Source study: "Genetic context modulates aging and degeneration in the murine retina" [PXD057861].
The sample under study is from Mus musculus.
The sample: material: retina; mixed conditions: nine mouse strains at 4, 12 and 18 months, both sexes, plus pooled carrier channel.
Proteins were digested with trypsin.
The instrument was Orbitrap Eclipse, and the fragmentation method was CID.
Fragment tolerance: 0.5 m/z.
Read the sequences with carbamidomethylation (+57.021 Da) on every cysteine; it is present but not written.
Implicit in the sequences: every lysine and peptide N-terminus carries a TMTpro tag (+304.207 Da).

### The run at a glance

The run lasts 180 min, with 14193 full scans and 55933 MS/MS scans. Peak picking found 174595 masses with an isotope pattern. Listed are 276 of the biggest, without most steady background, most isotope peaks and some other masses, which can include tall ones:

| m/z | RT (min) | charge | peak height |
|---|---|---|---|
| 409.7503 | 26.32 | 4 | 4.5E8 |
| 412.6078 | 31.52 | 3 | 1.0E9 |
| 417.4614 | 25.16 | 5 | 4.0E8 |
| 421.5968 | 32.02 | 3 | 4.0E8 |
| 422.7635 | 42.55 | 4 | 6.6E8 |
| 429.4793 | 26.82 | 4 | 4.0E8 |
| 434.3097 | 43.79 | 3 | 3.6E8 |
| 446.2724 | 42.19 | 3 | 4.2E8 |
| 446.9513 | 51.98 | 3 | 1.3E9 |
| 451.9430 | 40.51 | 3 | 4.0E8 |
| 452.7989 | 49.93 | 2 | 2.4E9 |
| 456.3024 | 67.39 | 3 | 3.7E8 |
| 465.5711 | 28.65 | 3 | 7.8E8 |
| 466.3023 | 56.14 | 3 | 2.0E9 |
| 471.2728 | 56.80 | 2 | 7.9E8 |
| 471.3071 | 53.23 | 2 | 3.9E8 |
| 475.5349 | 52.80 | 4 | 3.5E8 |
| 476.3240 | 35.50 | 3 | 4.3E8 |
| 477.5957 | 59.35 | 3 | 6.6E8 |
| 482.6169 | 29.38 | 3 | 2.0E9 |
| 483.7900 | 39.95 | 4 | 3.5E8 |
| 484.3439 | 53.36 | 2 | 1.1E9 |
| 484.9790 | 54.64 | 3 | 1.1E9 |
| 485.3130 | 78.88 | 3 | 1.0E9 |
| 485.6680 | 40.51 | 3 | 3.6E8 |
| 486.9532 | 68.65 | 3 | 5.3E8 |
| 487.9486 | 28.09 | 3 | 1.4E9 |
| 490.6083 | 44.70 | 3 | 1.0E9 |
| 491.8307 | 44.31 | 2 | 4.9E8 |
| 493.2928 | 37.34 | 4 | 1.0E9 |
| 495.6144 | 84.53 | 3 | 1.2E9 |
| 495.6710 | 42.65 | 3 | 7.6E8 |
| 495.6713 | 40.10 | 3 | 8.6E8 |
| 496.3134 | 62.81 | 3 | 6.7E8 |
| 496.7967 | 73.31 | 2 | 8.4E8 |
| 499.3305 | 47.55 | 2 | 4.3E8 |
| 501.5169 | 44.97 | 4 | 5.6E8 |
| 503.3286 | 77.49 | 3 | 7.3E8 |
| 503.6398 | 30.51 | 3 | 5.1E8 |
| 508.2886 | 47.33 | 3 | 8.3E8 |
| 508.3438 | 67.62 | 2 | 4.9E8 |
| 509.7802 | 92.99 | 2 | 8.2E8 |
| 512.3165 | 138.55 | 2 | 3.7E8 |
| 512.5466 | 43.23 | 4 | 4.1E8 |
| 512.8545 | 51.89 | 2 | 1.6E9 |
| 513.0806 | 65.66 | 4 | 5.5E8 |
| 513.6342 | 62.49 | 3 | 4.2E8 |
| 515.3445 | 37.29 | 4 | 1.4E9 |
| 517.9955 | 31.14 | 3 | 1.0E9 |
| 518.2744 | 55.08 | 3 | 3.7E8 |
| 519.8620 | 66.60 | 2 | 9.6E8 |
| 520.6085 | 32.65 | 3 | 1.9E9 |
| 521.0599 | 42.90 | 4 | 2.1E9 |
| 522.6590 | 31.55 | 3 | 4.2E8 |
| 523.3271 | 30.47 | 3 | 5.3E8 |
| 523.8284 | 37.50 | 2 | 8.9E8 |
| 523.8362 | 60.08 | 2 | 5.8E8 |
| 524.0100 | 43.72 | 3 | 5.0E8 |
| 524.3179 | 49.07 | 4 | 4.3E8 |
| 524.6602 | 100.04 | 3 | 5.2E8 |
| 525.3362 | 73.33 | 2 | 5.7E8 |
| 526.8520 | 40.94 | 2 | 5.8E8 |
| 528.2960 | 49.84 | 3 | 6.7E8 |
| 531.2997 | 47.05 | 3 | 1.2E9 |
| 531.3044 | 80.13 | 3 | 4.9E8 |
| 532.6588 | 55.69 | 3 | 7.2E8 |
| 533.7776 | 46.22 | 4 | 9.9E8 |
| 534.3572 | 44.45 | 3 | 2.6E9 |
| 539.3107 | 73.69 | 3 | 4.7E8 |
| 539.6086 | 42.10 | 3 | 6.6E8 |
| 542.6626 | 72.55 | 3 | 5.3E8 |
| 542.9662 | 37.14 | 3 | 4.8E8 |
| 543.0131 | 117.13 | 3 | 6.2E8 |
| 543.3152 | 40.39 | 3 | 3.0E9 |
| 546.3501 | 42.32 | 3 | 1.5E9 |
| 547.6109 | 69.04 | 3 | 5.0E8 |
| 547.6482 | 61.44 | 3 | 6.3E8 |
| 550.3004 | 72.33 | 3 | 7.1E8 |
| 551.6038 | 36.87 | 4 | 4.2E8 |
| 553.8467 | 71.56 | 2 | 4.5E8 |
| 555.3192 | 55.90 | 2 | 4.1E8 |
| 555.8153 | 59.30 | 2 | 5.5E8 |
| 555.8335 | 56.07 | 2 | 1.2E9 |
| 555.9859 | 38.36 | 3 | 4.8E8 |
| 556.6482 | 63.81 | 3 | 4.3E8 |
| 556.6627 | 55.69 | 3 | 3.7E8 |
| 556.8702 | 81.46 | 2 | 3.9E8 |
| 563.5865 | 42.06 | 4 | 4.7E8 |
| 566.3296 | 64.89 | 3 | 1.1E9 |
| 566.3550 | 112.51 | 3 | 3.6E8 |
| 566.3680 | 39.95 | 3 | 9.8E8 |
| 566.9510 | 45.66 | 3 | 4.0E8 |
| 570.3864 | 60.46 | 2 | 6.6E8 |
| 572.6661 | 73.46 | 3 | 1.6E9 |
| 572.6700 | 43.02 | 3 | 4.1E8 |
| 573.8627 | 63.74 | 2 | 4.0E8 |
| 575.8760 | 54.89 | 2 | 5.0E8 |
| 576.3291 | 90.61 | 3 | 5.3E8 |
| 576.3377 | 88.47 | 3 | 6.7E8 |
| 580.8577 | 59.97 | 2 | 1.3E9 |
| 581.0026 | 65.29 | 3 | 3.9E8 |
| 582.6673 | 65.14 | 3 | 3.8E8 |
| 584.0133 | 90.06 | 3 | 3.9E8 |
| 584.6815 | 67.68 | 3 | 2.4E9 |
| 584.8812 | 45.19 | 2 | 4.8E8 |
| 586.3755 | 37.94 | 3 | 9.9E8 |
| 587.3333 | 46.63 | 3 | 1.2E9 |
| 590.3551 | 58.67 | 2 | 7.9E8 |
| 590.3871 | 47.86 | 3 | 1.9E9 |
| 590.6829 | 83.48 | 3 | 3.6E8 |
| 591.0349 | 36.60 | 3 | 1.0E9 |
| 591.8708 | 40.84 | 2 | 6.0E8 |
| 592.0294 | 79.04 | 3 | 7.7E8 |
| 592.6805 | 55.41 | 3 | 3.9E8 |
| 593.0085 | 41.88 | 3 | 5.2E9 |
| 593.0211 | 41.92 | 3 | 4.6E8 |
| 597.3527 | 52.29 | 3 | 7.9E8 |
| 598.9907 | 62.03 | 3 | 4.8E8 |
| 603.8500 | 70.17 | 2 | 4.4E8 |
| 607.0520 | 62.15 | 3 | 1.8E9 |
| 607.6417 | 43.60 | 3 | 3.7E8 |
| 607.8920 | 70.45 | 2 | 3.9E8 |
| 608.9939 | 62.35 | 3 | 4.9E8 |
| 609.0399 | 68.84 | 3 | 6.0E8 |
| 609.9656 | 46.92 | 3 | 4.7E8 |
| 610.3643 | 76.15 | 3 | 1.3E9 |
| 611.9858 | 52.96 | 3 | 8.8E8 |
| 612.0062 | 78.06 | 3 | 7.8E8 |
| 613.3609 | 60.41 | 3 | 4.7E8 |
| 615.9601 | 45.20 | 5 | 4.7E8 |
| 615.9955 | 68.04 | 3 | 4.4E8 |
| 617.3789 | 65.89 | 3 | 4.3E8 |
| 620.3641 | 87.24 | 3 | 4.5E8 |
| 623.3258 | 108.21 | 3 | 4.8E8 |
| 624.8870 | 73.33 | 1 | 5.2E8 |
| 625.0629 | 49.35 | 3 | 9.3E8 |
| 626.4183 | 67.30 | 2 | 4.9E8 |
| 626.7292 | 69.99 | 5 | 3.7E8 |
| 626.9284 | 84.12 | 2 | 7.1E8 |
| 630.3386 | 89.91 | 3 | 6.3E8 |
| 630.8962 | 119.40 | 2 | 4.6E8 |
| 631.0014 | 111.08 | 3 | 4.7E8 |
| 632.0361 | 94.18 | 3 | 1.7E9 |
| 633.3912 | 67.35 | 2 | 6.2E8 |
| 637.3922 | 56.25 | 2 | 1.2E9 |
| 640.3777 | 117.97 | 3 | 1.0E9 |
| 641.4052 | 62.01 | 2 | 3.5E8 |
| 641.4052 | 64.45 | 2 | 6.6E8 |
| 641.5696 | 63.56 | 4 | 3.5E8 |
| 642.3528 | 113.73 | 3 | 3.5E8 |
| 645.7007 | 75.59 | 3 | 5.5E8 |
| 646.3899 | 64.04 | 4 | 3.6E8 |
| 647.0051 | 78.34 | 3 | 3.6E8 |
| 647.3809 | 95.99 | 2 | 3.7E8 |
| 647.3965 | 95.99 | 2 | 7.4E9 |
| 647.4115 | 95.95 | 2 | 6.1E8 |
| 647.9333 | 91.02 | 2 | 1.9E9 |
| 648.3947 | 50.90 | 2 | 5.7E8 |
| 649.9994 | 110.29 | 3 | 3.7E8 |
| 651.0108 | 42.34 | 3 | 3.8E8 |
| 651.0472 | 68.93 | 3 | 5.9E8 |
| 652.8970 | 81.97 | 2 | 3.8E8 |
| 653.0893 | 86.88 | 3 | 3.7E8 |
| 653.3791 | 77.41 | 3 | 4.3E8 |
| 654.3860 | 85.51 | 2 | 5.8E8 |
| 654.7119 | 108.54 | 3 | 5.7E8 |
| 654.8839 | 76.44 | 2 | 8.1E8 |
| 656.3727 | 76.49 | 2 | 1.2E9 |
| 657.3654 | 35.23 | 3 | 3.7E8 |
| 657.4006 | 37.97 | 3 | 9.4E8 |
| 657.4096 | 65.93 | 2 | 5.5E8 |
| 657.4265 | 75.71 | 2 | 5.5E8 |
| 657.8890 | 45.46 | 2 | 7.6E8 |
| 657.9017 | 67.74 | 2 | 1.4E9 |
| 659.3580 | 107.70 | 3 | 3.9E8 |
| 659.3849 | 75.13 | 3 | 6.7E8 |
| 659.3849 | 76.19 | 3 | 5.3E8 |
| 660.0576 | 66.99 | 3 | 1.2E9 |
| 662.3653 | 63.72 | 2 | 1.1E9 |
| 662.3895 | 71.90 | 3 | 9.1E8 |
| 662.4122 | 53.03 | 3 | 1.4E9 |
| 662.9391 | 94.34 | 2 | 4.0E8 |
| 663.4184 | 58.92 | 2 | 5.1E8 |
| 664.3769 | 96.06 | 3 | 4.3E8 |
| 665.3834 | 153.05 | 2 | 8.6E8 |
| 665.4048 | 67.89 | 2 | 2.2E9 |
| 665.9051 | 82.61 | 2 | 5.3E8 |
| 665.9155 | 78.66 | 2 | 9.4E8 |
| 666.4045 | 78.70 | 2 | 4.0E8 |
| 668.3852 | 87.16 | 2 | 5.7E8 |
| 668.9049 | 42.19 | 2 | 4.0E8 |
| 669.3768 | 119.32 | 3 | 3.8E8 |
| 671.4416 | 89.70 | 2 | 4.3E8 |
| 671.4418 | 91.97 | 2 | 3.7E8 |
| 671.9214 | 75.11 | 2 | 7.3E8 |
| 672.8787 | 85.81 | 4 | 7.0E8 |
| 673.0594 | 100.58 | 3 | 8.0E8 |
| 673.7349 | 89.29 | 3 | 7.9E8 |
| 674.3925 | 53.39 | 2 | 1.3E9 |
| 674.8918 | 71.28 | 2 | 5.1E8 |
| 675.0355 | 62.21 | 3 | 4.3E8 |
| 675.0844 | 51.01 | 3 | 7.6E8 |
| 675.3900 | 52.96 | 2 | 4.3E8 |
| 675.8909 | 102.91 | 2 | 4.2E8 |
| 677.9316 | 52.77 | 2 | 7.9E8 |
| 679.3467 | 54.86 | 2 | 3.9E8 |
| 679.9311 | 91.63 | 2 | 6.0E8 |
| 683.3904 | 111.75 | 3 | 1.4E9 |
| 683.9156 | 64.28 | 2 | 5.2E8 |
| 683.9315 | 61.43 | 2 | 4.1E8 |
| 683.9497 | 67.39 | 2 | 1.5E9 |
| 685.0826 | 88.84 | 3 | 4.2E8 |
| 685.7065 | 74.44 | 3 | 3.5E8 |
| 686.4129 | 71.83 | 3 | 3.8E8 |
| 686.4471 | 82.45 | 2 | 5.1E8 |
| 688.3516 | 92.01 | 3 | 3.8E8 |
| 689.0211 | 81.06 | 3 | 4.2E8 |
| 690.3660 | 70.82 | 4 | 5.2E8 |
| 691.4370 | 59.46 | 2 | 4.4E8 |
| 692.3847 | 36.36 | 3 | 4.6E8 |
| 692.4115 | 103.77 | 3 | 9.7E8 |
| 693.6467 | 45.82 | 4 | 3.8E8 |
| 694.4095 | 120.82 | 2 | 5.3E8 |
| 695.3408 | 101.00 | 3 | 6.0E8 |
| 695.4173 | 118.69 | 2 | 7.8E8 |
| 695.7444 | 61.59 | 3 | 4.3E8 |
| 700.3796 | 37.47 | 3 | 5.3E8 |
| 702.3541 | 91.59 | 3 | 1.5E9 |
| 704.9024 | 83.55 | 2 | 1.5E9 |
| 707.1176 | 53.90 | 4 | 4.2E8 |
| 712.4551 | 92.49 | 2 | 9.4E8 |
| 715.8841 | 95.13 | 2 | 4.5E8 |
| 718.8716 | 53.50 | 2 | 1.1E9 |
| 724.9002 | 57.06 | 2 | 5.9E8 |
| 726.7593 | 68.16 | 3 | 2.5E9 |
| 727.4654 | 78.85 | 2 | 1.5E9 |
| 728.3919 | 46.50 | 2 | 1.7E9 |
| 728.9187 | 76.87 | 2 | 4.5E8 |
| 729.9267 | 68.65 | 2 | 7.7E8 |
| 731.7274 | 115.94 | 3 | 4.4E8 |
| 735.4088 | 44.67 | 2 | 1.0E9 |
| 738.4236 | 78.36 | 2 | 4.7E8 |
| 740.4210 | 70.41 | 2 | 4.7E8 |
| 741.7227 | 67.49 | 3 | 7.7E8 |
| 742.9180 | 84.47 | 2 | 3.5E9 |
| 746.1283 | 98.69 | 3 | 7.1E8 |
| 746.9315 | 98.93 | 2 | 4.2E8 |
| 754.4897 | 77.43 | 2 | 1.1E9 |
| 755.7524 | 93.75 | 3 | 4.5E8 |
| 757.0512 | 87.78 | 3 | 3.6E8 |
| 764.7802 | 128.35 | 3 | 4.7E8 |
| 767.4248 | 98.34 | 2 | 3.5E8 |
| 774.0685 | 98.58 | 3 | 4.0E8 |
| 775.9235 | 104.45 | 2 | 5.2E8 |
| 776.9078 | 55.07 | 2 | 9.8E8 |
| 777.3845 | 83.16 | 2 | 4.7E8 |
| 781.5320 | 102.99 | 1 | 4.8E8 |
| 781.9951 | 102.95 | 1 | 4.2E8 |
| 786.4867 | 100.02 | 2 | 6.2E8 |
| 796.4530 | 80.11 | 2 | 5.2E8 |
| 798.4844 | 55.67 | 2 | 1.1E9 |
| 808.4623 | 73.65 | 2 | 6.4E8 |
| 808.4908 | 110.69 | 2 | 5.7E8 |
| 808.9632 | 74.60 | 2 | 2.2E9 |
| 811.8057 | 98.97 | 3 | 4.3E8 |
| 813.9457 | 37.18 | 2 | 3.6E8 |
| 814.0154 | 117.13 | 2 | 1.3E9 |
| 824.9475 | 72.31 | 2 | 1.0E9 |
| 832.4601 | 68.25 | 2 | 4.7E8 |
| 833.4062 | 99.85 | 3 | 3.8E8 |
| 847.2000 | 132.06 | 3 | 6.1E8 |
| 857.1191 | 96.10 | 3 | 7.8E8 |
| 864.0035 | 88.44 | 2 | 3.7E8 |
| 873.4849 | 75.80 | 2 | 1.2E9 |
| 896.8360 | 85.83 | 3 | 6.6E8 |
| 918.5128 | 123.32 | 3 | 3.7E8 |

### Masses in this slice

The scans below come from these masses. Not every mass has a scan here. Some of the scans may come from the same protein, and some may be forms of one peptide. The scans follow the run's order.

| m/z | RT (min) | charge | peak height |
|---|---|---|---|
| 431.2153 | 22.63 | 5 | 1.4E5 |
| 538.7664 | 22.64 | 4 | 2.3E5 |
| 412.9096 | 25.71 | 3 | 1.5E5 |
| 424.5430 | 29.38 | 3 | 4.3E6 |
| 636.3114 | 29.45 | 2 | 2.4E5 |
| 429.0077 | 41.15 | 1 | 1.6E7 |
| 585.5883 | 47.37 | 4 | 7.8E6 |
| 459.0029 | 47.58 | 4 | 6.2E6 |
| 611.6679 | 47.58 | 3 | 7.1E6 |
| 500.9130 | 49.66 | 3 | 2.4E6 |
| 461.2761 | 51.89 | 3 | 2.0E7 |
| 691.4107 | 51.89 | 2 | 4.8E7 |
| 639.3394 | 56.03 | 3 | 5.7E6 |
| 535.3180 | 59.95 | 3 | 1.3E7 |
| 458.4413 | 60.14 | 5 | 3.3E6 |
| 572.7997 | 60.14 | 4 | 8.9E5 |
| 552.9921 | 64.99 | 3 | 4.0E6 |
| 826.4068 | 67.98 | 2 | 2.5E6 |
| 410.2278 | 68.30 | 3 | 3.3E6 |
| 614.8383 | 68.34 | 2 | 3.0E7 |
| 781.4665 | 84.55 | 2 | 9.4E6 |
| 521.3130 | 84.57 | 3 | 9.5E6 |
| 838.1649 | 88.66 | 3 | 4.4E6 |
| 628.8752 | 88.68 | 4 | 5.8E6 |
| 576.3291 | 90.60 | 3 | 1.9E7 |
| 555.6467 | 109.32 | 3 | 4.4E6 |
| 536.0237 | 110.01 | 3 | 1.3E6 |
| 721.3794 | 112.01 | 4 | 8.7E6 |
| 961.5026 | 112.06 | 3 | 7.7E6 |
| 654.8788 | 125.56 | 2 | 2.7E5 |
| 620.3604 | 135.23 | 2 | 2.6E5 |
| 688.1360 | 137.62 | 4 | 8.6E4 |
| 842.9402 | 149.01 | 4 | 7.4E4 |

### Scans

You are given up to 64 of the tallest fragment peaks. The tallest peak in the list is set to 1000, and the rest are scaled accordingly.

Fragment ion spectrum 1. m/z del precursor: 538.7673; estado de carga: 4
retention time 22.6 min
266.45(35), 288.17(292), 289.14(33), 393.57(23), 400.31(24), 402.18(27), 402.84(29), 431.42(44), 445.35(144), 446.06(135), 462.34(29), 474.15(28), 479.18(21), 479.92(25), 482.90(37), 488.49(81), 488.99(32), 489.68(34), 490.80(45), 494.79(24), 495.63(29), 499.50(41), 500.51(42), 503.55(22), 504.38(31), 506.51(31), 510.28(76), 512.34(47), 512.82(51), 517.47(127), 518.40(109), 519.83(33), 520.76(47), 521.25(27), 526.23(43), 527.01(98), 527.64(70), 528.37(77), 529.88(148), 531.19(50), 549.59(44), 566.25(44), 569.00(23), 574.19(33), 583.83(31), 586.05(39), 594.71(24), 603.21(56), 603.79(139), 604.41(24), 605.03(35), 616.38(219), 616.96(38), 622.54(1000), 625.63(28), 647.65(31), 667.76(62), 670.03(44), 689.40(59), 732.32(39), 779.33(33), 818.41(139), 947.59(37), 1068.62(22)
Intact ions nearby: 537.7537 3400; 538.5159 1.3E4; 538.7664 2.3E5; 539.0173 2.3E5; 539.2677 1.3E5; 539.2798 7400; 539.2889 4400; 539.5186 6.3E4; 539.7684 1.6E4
Candidates, best first:
#1 RHEVNQHEEDGNDLR - firm, 98%
Protein: Protein CUSTOS (Custos, Q3UY34)
Annotation: 288.17: y2; 446.06: b8+++; 517.47: y4; 527.01: b10+++; 603.79: b7++; 622.54: b13+++; 689.40: y6; 818.41: y7 or b11++; 947.59: y8; 1068.62: b6

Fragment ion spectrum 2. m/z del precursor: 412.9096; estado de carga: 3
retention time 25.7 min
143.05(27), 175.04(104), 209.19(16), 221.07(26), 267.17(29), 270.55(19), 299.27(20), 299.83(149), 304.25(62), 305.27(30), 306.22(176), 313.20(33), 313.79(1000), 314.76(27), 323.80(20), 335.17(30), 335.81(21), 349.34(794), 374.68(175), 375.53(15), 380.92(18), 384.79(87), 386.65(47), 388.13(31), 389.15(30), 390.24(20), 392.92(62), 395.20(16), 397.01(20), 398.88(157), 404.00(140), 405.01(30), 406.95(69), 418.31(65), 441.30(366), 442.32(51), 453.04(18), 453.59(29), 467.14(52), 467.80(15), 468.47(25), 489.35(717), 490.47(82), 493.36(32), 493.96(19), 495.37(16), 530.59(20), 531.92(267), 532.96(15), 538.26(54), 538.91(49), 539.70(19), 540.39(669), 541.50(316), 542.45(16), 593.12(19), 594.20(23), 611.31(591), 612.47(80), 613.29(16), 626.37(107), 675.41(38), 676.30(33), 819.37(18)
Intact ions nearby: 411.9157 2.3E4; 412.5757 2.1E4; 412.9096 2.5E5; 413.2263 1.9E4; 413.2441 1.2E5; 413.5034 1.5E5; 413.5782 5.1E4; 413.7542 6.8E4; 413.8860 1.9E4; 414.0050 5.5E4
Candidates, best first:
#1 LAHAVHER - firm, 99%
Protein: Acyl-coenzyme A thioesterase 1 (Acot1, O55137)
Annotation: 175.04: y1; 304.25: y2; 306.22: y5++; 313.79: b3++; 349.34: b4++; 374.68: y6++; 398.88: b5++; 418.31: b1; 441.30: y3; 442.32: y3 isotope; 489.35: b2; 490.47: b2 isotope; 531.92: b7++; 540.39: y4; 541.50: y4 isotope; 611.31: y5; 612.47: y5 isotope; 626.37: b3

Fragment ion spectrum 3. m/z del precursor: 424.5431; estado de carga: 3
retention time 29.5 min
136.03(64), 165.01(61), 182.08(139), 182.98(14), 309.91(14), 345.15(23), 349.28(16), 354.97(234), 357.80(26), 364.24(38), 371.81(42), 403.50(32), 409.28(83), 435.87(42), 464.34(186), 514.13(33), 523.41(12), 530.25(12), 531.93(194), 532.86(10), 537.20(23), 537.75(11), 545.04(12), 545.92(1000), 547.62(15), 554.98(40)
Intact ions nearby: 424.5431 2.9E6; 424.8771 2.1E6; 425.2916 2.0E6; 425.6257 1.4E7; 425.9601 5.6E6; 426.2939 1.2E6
Candidates, best first:
#1 HYHQGYY - firm, 98%
Protein: Heterogeneous nuclear ribonucleoprotein U (Hnrnpu, Q8VEK3)
Annotation: 136.03: Y immonium; 182.08: y1; 345.15: y2; 371.81: b3++; 435.87: b4++; 464.34: b5++; 530.25: y4; 545.92: b6++

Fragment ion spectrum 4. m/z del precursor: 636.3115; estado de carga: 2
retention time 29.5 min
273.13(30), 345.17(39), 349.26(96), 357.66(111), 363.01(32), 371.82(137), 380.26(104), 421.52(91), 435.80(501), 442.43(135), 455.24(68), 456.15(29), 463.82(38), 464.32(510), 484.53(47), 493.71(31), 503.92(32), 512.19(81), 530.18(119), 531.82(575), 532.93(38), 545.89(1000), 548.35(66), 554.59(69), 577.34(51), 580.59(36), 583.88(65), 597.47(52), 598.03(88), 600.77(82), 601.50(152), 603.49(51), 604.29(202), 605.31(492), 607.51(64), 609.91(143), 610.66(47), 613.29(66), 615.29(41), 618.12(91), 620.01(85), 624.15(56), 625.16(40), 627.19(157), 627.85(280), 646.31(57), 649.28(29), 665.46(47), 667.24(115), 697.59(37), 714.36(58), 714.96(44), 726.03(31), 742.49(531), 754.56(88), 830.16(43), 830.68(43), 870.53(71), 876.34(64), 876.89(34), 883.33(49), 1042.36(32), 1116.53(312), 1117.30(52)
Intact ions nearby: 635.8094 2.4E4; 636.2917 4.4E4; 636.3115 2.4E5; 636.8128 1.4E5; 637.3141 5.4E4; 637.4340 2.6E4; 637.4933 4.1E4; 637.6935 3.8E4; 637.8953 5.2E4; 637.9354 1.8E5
Same neutral mass as scan 3, at another charge and at about the same time. The peaks in common include scan 3's b4++, b5++, b6++, y2 and y4.
Candidates, best first:
#1 HYHQGYY - firm, 99%
Protein: Heterogeneous nuclear ribonucleoprotein U (Hnrnpu, Q8VEK3)
Annotation: 345.17: y2; 435.80: b4++; 442.43: b1; 464.32: b5++; 512.19: y4-H2O; 530.18: y4; 545.89: b6++; 577.34: a2; 605.31: b2; 627.19: p-H2O++; 649.28: y5-H2O; 667.24: y5; 714.36: a3; 742.49: b3; 870.53: b4

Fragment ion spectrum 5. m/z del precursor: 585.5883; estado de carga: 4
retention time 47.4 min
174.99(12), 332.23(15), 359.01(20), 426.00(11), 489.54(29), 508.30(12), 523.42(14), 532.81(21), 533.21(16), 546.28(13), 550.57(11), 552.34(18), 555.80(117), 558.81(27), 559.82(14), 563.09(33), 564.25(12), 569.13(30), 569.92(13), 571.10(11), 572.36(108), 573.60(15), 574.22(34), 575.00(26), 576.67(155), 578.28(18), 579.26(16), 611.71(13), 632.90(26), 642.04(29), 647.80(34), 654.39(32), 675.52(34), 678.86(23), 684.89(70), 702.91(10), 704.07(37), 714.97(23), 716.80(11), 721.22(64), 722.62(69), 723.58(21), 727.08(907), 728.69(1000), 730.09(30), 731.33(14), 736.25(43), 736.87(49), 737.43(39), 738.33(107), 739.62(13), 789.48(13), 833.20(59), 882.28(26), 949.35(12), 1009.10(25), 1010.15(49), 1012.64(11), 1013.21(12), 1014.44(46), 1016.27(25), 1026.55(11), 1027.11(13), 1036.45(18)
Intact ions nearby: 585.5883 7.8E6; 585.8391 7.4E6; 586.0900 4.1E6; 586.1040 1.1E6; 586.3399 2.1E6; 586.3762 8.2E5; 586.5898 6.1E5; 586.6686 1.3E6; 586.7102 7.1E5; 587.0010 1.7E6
Candidates, best first:
#1 TKRPVISCNVCQIR - good, 90%
Protein: Zinc finger protein 385A (Znf385a, Q8VD12)
Annotation: 555.80: b9+++; 576.67: y4; 675.52: y5; 833.20: b9++

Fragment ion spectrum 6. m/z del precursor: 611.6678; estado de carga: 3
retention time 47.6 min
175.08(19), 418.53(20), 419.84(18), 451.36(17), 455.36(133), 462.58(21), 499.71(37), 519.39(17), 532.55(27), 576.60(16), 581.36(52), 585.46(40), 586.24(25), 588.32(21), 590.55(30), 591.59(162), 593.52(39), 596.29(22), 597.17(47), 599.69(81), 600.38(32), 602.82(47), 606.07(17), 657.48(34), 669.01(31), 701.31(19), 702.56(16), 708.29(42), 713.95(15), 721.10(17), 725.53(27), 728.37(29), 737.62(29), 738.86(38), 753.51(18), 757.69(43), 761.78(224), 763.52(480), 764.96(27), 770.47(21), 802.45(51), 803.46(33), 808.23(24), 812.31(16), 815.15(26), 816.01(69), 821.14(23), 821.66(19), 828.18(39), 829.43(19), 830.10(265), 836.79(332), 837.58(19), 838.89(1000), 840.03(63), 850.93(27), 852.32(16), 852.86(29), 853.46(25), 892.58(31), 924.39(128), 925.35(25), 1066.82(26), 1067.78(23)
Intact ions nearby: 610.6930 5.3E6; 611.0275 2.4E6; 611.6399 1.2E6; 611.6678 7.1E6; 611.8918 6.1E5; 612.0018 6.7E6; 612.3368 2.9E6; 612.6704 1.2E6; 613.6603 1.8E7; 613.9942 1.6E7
Candidates, best first:
#1 LTSFRPVACANHR - firm, 99%
Protein: Beta-crystallin A4 (Cryba4, Q9JJV0)
Annotation: 455.36: b5++; 588.32: b3-H2O; 657.48: y5; 669.01: b9++; 708.29: y12++; 728.37: y6; 761.78: b11++; 830.10: b12++; 892.58: b5-NH3; 924.39: y8; 925.35: y8 isotope

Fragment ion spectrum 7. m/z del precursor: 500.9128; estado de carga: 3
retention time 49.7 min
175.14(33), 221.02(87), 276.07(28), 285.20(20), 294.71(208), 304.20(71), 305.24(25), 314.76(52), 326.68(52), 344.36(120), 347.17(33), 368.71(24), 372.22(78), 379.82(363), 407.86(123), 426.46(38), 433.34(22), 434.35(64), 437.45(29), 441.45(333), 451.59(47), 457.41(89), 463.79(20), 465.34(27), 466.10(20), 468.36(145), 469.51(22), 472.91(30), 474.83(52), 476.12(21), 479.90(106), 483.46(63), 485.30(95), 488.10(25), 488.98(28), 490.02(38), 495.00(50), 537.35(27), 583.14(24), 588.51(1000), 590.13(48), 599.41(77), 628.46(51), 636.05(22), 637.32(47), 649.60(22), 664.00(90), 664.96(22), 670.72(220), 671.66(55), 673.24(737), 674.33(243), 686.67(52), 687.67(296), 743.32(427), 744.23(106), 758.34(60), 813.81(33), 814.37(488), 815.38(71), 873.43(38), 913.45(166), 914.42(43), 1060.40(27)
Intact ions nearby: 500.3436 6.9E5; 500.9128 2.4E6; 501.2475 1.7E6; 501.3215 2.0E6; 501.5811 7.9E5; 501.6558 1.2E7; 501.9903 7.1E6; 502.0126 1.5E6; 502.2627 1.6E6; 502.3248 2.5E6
Candidates, best first:
#1 YCDAVFHER - firm, 99%
Protein: Transcriptional repressor CTCF (Ctcf, Q61164)
Annotation: 175.14: y1; 221.02: y3++; 294.71: y4++; 304.20: y2; 344.36: y5++; 379.82: y6++; 407.86: b4++; 437.45: y7++; 441.45: y3; 457.41: b5++; 468.36: b1; 469.51: b1 isotope; 588.51: y4; 599.41: b7++; 628.46: b2; 664.00: b8++; 743.32: b3; 744.23: b3 isotope; 758.34: y6; 814.37: b4; 815.38: b4 isotope; 873.43: y7; 913.45: b5; 914.42: b5 isotope

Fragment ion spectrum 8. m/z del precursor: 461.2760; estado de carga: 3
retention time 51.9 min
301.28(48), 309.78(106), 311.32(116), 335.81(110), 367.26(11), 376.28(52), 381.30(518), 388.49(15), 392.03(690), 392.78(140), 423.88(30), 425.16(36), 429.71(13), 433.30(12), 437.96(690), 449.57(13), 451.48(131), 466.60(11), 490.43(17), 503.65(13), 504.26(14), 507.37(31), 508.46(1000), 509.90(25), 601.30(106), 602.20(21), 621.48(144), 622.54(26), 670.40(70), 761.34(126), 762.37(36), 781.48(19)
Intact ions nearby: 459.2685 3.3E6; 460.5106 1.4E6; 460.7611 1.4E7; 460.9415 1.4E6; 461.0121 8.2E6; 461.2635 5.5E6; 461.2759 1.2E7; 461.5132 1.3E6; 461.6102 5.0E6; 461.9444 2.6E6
Candidates, best first:
#1 APQCLGK - firm, 99%
Protein: Heterogeneous nuclear ribonucleoprotein U (Hnrnpu, Q8VEK3)
Annotation: 311.32: y3++; 376.28: b1; 381.30: b4++; 437.96: b5++; 451.48: y1; 508.46: y2; 601.30: b3; 602.20: b3 isotope; 621.48: y3; 622.54: y3 isotope; 761.34: b4; 762.37: b4 isotope; 781.48: y4

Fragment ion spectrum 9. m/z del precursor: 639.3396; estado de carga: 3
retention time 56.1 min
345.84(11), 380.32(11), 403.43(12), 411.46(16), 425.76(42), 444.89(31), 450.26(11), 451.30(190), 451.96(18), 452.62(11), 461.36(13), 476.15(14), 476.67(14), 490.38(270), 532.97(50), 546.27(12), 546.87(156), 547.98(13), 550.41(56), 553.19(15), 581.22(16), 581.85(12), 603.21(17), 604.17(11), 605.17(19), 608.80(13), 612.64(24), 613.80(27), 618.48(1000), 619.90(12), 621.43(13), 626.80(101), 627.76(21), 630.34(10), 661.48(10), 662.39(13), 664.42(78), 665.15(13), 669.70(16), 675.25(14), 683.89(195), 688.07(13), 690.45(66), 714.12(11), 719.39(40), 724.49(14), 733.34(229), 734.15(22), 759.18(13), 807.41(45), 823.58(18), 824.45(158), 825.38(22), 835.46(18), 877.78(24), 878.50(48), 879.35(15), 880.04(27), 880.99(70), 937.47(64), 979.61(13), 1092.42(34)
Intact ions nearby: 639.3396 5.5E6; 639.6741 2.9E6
Candidates, best first:
#1 TFHCEICNVK - firm, 99%
Protein: Zinc finger protein 385A (Znf385a, Q8VD12)
Annotation: 425.76: b4++; 451.30: y1; 490.38: b5++; 546.87: b6++; 550.41: y2; 613.80: y7++; 626.80: b7++; 664.42: y3; 683.89: b8++; 690.45: b3; 733.34: b9++; 807.41: y4-NH3; 824.45: y4; 825.38: y4 isotope; 937.47: y5; 1092.42: b6

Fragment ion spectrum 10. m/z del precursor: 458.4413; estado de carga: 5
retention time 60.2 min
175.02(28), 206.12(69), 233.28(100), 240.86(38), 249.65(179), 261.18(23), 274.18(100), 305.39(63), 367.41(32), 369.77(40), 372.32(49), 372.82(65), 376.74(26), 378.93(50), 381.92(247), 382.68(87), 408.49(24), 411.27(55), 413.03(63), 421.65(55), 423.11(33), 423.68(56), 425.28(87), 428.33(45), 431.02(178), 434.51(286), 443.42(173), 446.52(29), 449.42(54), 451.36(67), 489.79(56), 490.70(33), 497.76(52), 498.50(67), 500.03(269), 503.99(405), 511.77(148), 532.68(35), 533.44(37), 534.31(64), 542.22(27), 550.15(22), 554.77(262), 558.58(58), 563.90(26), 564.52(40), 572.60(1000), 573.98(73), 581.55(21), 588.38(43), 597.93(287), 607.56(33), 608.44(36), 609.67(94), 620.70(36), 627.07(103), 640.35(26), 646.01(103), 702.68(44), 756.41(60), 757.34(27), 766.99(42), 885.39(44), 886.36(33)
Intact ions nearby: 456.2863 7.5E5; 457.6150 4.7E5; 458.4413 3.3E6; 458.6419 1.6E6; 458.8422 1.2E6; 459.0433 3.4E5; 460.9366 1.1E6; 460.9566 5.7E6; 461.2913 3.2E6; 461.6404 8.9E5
Candidates, best first:
#1 YGDRPIHFIEEESHVR - firm, 99%
Protein: Interphotoreceptor matrix proteoglycan 2 (Impg2, Q80XH2)
Annotation: 175.02: y1; 249.65: y4++; 274.18: y2; 411.27: y3; 431.02: b8+++; 443.42: y7++; 500.03: y8++; 503.99: b6++; 511.77: b10+++; 554.77: b11+++; 572.60: b7++; 597.93: b12+++; 627.07: y5 or b13+++; 640.35: b3; 646.01: b8++; 756.41: y6; 757.34: y6 isotope; 766.99: b10++; 885.39: y7

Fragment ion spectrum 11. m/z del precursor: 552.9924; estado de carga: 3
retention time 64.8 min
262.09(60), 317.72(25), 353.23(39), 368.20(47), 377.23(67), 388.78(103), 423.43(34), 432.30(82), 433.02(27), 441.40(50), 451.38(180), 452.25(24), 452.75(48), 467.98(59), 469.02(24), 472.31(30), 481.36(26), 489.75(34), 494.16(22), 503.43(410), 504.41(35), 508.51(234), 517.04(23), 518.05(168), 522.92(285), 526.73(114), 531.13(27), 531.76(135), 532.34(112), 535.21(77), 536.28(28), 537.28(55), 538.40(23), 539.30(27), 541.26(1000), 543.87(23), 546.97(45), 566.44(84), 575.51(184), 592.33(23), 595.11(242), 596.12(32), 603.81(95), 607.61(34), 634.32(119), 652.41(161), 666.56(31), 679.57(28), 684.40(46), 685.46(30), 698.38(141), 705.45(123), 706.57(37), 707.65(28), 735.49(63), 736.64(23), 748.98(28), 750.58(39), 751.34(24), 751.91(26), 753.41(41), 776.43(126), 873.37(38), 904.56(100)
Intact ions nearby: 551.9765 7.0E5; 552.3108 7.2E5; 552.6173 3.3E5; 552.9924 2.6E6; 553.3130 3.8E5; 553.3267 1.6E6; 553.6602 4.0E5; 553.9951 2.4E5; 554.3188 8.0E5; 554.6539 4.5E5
Candidates, best first:
#1 MVGIAQTGSGK - firm, 99%
Protein: Probable ATP-dependent RNA helicase DDX17 (Ddx17, Q501J6)
Annotation: 377.23: y5++; 388.78: b5++; 432.30: y6-H2O++; 441.40: y6++; 451.38: y1; 452.25: y1 isotope; 452.75: b6++; 503.43: b7++; 522.92: b8-H2O++; 531.76: b8++; 566.44: b9-H2O++; 575.51: b9++; 592.33: b3; 595.11: b10-H2O++; 603.81: b10++; 634.32: y4-H2O; 652.41: y4; 705.45: b4; 706.57: b4 isotope; 753.41: y5; 776.43: b5; 904.56: b6

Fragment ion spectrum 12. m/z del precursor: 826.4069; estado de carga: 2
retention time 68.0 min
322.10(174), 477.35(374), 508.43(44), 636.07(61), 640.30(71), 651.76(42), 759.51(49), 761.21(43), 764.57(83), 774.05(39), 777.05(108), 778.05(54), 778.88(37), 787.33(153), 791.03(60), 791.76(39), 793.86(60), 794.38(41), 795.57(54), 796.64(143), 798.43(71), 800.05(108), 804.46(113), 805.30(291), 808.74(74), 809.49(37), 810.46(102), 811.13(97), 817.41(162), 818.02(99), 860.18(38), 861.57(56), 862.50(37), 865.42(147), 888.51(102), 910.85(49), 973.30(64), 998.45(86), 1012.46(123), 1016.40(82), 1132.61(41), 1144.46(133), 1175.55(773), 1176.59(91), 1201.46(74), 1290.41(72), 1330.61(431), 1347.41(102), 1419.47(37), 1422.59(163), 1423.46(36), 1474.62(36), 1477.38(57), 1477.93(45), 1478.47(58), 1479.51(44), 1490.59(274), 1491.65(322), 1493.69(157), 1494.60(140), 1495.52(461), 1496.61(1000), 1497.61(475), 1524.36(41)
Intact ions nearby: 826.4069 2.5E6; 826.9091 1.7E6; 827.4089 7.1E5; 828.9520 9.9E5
Candidates, best first:
#1 GDYFTQQGEFR - firm, 99%
Protein: Dolichyl-diphosphooligosaccharide--protein glycosyltransferase subunit STT3B (Stt3b, Q3TDQ1)
Annotation: 322.10: y2; 477.35: b2; 508.43: y4; 640.30: b3; 759.51: a4; 764.57: y6; 787.33: b4; 817.41: p-H2O++; 865.42: y7; 888.51: b5; 998.45: b6-H2O; 1012.46: y8; 1016.40: b6; 1144.46: b7; 1175.55: y9; 1176.59: y9 isotope; 1201.46: b8; 1290.41: y10; 1330.61: b9; 1477.93: b10

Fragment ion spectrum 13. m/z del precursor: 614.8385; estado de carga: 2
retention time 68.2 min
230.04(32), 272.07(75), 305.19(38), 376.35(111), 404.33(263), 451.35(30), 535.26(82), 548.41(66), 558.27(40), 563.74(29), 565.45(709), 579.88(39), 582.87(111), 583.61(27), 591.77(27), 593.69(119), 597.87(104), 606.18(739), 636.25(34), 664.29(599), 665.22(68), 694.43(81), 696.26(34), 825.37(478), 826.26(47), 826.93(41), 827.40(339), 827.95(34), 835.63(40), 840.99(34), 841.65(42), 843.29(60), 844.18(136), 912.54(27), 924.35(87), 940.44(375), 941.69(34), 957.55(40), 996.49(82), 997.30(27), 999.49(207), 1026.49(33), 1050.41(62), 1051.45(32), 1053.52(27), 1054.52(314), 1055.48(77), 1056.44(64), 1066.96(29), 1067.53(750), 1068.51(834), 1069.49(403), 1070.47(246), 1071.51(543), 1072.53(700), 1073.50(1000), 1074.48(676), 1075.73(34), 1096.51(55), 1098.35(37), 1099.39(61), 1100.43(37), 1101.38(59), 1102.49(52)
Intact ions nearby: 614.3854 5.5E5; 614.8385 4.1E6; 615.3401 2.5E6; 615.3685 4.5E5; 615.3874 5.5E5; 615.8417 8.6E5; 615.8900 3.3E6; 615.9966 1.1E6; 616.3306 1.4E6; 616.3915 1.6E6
Candidates, best first:
#1 VMEYINR - firm, 99%
Protein: Clathrin heavy chain 1 (Cltc, Q68FD5)
Annotation: 272.07: y2-NH3; 376.35: a1; 404.33: b1; 535.26: b2; 565.45: y4; 606.18: p-H2O++; 636.25: a3; 664.29: b3; 665.22: b3 isotope; 694.43: y5; 825.37: y6; 826.26: y6 isotope; 827.40: b4; 912.54: a5; 940.44: b5; 1026.49: a6; 1054.52: b6; 1055.48: b6 isotope

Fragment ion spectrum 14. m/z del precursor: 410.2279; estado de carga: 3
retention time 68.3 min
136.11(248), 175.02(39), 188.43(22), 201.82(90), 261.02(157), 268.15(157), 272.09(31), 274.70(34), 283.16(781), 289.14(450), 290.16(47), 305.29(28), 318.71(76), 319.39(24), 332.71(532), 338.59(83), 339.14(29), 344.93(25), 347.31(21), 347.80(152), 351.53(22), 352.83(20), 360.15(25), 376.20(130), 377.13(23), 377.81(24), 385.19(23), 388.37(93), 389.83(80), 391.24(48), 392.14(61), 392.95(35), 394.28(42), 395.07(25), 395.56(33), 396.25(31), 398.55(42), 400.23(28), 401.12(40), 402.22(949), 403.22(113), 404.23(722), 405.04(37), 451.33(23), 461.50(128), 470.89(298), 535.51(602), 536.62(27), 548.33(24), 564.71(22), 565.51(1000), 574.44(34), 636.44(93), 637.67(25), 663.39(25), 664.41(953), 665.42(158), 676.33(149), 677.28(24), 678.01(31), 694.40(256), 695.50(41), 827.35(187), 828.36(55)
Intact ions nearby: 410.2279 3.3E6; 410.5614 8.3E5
Same neutral mass as scan 13, at another charge and at about the same time. The peaks in common include that scan's b2, b3, b4, y4 and y5.
Candidates, best first:
#1 VMEYINR - firm, 99%
Protein: Clathrin heavy chain 1 (Cltc, Q68FD5)
Annotation: 136.11: Y immonium; 175.02: y1; 201.82: y3++; 268.15: b2++; 283.16: y4++; 289.14: y2; 332.71: b3++; 338.59: y5-H2O++; 347.80: y5++; 376.20: a1; 402.22: y3; 403.22: y3 isotope; 470.89: b5++; 535.51: b2; 536.62: b2 isotope; 565.51: y4; 636.44: a3; 664.41: b3; 665.42: b3 isotope; 676.33: y5-H2O; 677.28: y5-H2O isotope; 694.40: y5; 695.50: y5 isotope; 827.35: b4; 828.36: b4 isotope

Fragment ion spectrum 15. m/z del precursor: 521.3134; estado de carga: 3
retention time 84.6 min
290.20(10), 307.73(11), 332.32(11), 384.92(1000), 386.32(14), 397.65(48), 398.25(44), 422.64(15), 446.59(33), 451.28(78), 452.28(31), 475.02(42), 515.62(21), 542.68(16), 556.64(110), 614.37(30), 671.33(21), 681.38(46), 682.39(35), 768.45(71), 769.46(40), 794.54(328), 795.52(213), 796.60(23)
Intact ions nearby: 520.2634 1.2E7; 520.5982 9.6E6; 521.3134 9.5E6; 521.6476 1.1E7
Candidates, best first:
#1 AFTGLPGYK - firm, 99%
Protein: Interphotoreceptor matrix proteoglycan 2 (Impg2, Q80XH2)
Annotation: 384.92: y4++; 397.65: b5++; 451.28: y1; 452.28: y1 isotope; 556.64: b8++; 614.37: y2; 671.33: y3; 681.38: b4; 768.45: y4; 769.46: y4 isotope; 794.54: b5; 795.52: b5 isotope

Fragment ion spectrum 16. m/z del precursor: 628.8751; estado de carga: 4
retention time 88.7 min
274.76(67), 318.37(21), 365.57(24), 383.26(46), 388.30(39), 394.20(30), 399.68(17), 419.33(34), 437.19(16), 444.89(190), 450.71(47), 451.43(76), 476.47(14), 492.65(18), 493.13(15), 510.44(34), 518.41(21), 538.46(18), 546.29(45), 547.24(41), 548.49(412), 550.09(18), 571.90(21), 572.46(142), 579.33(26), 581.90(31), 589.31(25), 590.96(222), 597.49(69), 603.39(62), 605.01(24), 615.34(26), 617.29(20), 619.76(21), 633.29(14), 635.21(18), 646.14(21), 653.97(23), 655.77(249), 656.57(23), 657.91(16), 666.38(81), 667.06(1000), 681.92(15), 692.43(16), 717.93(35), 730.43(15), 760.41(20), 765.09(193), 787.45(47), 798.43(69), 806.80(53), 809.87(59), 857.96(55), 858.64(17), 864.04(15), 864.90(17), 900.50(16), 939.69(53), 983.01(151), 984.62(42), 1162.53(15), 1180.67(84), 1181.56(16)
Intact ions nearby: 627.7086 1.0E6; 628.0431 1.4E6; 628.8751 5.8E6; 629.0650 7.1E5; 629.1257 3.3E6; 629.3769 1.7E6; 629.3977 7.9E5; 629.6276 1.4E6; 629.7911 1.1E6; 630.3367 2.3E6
Candidates, best first:
#1 NPDVGLKPVWYSPK - firm, 99%
Protein: Bifunctional glutamate/proline--tRNA ligase (Eprs1, Q8CGC7)
Annotation: 274.76: y2++; 318.37: y3++; 419.33: b1; 451.43: y1; 548.49: y2; 590.96: y7++; 603.39: a3; 667.06: b7++; 765.09: b9++; 787.45: b5; 798.43: y4; 857.96: b10++; 939.69: b11++; 983.01: b12++; 984.62: y5; 1180.67: y7; 1181.56: y7 isotope

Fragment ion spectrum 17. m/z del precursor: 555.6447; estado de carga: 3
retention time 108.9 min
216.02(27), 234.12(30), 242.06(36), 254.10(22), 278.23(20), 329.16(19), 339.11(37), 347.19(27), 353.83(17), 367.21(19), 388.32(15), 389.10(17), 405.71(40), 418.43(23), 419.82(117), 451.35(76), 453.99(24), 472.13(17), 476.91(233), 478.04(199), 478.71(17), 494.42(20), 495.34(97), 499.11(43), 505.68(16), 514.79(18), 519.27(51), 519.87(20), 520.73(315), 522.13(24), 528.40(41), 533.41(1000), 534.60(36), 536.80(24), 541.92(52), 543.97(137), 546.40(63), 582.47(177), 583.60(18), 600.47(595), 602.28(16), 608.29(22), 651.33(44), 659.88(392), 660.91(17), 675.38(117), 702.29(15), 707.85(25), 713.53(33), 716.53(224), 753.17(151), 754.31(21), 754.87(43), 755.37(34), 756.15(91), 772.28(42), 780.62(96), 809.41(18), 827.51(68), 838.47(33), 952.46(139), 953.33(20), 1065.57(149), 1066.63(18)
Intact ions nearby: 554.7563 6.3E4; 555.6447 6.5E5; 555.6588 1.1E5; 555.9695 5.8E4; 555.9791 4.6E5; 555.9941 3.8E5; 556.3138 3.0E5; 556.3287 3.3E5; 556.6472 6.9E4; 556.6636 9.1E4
Candidates, best first:
#1 LQEYNIPGVIQS - firm, 99%
Protein: Phosphatidate cytidylyltransferase 2 (Cds2, Q99L43)
Annotation: 216.02: y2-H2O; 234.12: y2; 347.19: y3; 418.43: b1; 419.82: b4++; 476.91: b5++; 528.40: b2-H2O; 533.41: b6++; 546.40: b2; 600.47: y6; 659.88: b9++; 675.38: b3; 713.53: y7; 716.53: b10++; 780.62: b11++; 827.51: y8; 838.47: b4; 952.46: b5; 953.33: b5 isotope; 1065.57: b6; 1066.63: b6 isotope

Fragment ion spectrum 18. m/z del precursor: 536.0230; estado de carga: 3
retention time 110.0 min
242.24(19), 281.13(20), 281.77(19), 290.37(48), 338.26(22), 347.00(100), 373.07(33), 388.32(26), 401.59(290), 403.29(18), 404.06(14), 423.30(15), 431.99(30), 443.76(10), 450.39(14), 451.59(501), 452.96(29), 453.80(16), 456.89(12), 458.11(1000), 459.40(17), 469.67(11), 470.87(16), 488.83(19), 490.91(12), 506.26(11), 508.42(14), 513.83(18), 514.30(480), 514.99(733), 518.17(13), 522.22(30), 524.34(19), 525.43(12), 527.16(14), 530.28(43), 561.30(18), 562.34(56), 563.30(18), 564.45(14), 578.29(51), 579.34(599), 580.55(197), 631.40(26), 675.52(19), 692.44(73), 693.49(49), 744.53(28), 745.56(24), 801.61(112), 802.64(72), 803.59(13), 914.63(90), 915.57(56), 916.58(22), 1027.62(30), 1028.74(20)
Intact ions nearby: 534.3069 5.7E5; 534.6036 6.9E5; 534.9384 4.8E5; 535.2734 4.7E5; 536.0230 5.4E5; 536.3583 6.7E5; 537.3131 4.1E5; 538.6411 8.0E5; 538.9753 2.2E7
Candidates, best first:
#1 AIAALGLLQK - firm, 99%
Protein: CCR4-NOT transcription complex subunit 1 (Cnot1, Q6ZQ08)
Annotation: 290.37: y2++; 347.00: y3++; 401.59: b6++; 431.99: y5++; 458.11: b7++; 514.30: b8++; 562.34: y2-NH3; 563.30: y2-NH3 isotope; 578.29: b9++; 579.34: y2; 631.40: b4; 692.44: y3; 744.53: b5; 801.61: b6; 802.64: b6 isotope; 914.63: b7; 915.57: b7 isotope; 1027.62: b8; 1028.74: b8 isotope

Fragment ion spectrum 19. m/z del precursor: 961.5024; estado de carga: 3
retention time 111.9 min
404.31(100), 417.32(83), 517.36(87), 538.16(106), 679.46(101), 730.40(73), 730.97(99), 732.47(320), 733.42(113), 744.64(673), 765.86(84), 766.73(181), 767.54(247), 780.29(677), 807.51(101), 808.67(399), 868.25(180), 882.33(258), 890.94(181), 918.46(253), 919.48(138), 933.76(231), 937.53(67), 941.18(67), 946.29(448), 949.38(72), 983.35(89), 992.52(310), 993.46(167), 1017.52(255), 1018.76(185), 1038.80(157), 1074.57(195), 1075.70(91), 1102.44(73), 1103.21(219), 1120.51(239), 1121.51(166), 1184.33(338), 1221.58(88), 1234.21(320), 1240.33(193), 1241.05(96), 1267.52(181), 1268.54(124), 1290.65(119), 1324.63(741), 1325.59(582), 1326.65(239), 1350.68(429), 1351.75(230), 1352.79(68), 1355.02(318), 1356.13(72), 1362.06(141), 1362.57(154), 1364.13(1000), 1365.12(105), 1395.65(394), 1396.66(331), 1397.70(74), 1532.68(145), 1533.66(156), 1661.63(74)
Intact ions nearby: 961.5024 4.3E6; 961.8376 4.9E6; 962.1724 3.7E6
Candidates, best first:
#1 VLSGAWVGFEHAGFQGQQYVLER - firm, 99%
Protein: Beta-crystallin A4 (Cryba4, Q9JJV0)
Annotation: 404.31: b1 or y6++; 417.32: y3; 517.36: b2; 679.46: y5; 732.47: b5; 733.42: b5 isotope; 744.64: b11++; 766.73: y13++; 780.29: b12++; 807.51: y6; 808.67: b13++; 882.33: b14++; 918.46: b6; 919.48: b6 isotope; 933.76: y16++; 946.29: b15++; 983.35: y17++; 992.52: y8; 993.46: y8 isotope; 1017.52: b7; 1038.80: b17++; 1074.57: b8; 1075.70: b8 isotope; 1120.51: y9; 1121.51: y9 isotope; 1184.33: b19++; 1221.58: b9; 1240.33: y22++; 1267.52: y10; 1268.54: y10 isotope; 1290.65: b21++; 1324.63: y11; 1325.59: y11 isotope; 1350.68: b10; 1351.75: b10 isotope; 1355.02: b22++; 1395.65: y12; 1396.66: y12 isotope; 1532.68: y13; 1533.66: y13 isotope; 1661.63: y14

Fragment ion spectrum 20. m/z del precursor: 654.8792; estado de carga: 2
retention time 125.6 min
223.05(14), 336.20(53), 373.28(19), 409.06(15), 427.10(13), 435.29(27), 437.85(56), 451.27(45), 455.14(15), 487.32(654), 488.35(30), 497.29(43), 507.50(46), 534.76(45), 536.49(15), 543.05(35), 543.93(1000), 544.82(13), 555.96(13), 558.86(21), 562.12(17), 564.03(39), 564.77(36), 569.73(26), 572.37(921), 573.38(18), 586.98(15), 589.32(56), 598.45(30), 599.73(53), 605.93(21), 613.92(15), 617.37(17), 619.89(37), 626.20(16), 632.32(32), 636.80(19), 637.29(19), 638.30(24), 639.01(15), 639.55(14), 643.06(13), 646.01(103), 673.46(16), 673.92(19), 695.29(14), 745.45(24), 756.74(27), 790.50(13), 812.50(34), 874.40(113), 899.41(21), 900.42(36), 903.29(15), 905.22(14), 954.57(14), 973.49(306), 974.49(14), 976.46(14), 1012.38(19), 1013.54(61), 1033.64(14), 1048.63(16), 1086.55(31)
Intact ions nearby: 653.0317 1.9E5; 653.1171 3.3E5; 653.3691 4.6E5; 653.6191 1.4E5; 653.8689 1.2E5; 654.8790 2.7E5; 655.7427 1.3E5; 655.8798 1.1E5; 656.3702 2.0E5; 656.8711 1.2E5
Candidates, best first:
#1 VGGNIEVLGF - good, 90%
Protein: Chromodomain-helicase-DNA-binding protein 4 (Chd4, Q6PDQ2) (or a close relative)
Annotation: 336.20: y3; 435.29: y4; 632.32: b4; 646.01: p-H2O++; 745.45: b5; 874.40: b6; 973.49: b7; 974.49: b7 isotope; 1086.55: b8

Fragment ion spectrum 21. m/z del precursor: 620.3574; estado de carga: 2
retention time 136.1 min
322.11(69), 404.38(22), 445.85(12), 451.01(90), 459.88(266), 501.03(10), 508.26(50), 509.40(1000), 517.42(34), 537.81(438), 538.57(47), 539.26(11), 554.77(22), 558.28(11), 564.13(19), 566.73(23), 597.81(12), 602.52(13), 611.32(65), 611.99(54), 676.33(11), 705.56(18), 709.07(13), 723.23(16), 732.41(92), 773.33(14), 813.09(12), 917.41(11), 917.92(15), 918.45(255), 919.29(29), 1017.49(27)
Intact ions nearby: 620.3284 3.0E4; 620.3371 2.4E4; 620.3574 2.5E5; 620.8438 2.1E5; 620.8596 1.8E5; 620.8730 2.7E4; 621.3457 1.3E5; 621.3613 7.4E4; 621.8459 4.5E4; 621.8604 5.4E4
Against scan 19, this peptide measures about 1642.79 Da lighter. Recurring here: scan 19's b2, b5, b6 and b7.
Candidates, best first:
#1 VLSGAWVGF - firm, 99%
Protein: Beta-crystallin A4 (Cryba4, Q9JJV0)
Annotation: 322.11: y3; 404.38: b1; 508.26: y4; 517.42: b2; 611.32: p-H2O++; 732.41: b5; 918.45: b6; 919.29: b6 isotope; 1017.49: b7

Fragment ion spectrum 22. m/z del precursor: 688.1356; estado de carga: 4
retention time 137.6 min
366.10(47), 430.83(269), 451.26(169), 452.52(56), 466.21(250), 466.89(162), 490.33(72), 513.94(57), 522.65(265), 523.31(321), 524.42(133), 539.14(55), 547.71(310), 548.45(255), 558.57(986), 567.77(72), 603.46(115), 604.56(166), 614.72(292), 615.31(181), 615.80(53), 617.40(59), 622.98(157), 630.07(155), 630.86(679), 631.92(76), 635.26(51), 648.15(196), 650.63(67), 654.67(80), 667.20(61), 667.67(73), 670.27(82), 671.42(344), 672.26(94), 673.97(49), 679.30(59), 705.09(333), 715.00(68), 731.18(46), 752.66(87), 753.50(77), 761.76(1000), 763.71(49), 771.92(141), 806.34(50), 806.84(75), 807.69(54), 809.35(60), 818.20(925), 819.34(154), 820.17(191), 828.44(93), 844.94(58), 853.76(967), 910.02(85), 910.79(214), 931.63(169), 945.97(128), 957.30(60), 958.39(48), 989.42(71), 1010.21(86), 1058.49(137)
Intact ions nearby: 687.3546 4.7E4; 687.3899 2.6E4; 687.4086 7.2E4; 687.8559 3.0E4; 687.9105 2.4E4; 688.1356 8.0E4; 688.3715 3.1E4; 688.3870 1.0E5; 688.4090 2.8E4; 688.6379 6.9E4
Candidates, best first:
#1 GQIQEAIALINSLHPELLDTNR - firm, 99%
Protein: Glucose-induced degradation protein 8 homolog (Gid8, Q9D7M1)
Annotation: 430.83: y7++ or b5++; 490.33: b2; 547.71: y9++; 558.57: b8++; 603.46: b3; 604.56: y10++; 630.86: y17+++; 648.15: y11++; 671.42: b10++; 705.09: y12++; 761.76: y13++; 771.92: b12++; 818.20: y14++; 828.44: b13++; 853.76: y15++; 910.02: y16++; 931.63: b6; 945.97: y17++ or b15++; 1010.21: y18++ or b16++

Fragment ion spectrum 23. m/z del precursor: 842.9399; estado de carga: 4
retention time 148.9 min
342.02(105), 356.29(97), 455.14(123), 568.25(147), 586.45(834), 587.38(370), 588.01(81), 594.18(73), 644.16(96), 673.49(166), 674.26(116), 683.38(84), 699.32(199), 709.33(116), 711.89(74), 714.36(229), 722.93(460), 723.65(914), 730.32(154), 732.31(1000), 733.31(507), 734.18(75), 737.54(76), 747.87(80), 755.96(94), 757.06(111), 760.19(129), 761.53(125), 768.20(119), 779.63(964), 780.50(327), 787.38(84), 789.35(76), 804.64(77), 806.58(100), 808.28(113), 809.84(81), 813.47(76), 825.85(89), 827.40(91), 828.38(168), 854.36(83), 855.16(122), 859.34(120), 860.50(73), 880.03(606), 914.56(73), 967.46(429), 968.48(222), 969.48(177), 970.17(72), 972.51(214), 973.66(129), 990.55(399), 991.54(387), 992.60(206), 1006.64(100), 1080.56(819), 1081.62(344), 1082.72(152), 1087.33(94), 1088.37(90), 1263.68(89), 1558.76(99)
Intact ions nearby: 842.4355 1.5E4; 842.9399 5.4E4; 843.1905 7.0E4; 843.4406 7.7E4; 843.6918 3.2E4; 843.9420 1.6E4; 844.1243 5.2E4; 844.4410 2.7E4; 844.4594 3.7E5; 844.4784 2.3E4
Candidates, best first:
#1 APLPPPLPEEVIPQPDSSLEILPEDEDGA - tentative, 60%
Protein: TBC1 domain family member 17 (Tbc1d17, Q8BYH7), if the peptide is right
Annotation: 568.25: b3-H2O; 586.45: b3; 587.38: b3 isotope; 683.38: b4; 714.36: y7-H2O; 722.93: b11++; 732.31: y7; 733.31: y7 isotope; 779.63: b12++; 827.40: y8-H2O; 972.51: b7-H2O; 973.66: b7-H2O isotope; 990.55: b7; 1087.33: y10

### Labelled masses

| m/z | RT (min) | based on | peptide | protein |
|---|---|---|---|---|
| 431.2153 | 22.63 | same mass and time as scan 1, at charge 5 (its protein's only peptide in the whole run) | RHEVNQHEEDGNDLR | Custos (rests on one peptide) |
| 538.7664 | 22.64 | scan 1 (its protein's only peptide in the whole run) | RHEVNQHEEDGNDLR | Custos (rests on one peptide) |
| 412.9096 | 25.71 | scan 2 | LAHAVHER | Acot1 |
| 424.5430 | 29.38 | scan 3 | HYHQGYY | Hnrnpu |
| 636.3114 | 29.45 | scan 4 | HYHQGYY | Hnrnpu |
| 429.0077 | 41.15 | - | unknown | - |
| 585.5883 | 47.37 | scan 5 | TKRPVISCNVCQIR | Znf385a |
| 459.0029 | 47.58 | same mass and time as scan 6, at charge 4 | LTSFRPVACANHR | Cryba4 |
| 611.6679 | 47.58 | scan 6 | LTSFRPVACANHR | Cryba4 |
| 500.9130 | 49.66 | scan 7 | YCDAVFHER | Ctcf |
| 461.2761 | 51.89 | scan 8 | APQCLGK | Hnrnpu |
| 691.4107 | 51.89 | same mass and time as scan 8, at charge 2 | APQCLGK | Hnrnpu |
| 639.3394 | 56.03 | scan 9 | TFHCEICNVK | Znf385a |
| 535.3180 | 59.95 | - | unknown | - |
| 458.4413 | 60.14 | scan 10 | YGDRPIHFIEEESHVR | Impg2 |
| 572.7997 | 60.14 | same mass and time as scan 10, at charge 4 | YGDRPIHFIEEESHVR | Impg2 |
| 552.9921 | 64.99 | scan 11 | MVGIAQTGSGK | Ddx17 |
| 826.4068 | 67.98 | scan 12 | GDYFTQQGEFR | Stt3b |
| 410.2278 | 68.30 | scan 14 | VMEYINR | Cltc |
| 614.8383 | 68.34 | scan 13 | VMEYINR | Cltc |
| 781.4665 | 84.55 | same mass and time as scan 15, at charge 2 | AFTGLPGYK | Impg2 |
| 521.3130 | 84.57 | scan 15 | AFTGLPGYK | Impg2 |
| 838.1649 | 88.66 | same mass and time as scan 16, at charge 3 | NPDVGLKPVWYSPK | Eprs1 |
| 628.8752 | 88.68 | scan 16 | NPDVGLKPVWYSPK | Eprs1 |
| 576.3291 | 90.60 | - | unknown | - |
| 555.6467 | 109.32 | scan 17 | LQEYNIPGVIQS | Cds2 |
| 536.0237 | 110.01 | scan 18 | AIAALGLLQK | Cnot1 |
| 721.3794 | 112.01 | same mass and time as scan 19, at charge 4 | VLSGAWVGFEHAGFQGQQYVLER | Cryba4 |
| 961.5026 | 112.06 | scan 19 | VLSGAWVGFEHAGFQGQQYVLER | Cryba4 |
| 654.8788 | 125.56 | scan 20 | VGGNIEVLGF | Chd4 (or a close relative) |
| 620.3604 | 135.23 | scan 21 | VLSGAWVGF | Cryba4 |
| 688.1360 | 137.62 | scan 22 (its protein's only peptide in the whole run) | GQIQEAIALINSLHPELLDTNR | Gid8 (rests on one peptide) |
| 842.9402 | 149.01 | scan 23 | APLPPPLPEEVIPQPDSSLEILPEDEDGA (uncertain) | Tbc1d17, if the peptide is right |

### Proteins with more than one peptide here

- Scans 3, 4 and 8: 2 peptides of Heterogeneous nuclear ribonucleoprotein U (Hnrnpu, Q8VEK3). These scans cover residues 535-541 and 794-800 of its 800 residues.
- Scans 5 and 9: 2 peptides of Zinc finger protein 385A (Znf385a, Q8VD12). These scans cover residues 69-82 and 260-269 of its 386 residues.
- Scans 6, 19 and 21: 3 peptides of Beta-crystallin A4 (Cryba4, Q9JJV0). These scans cover residues 49-71 and 91-103 of its 196 residues.
- Scans 10 and 15: 2 peptides of Interphotoreceptor matrix proteoglycan 2 (Impg2, Q80XH2). These scans cover residues 276-284 and 675-690 of its 1243 residues.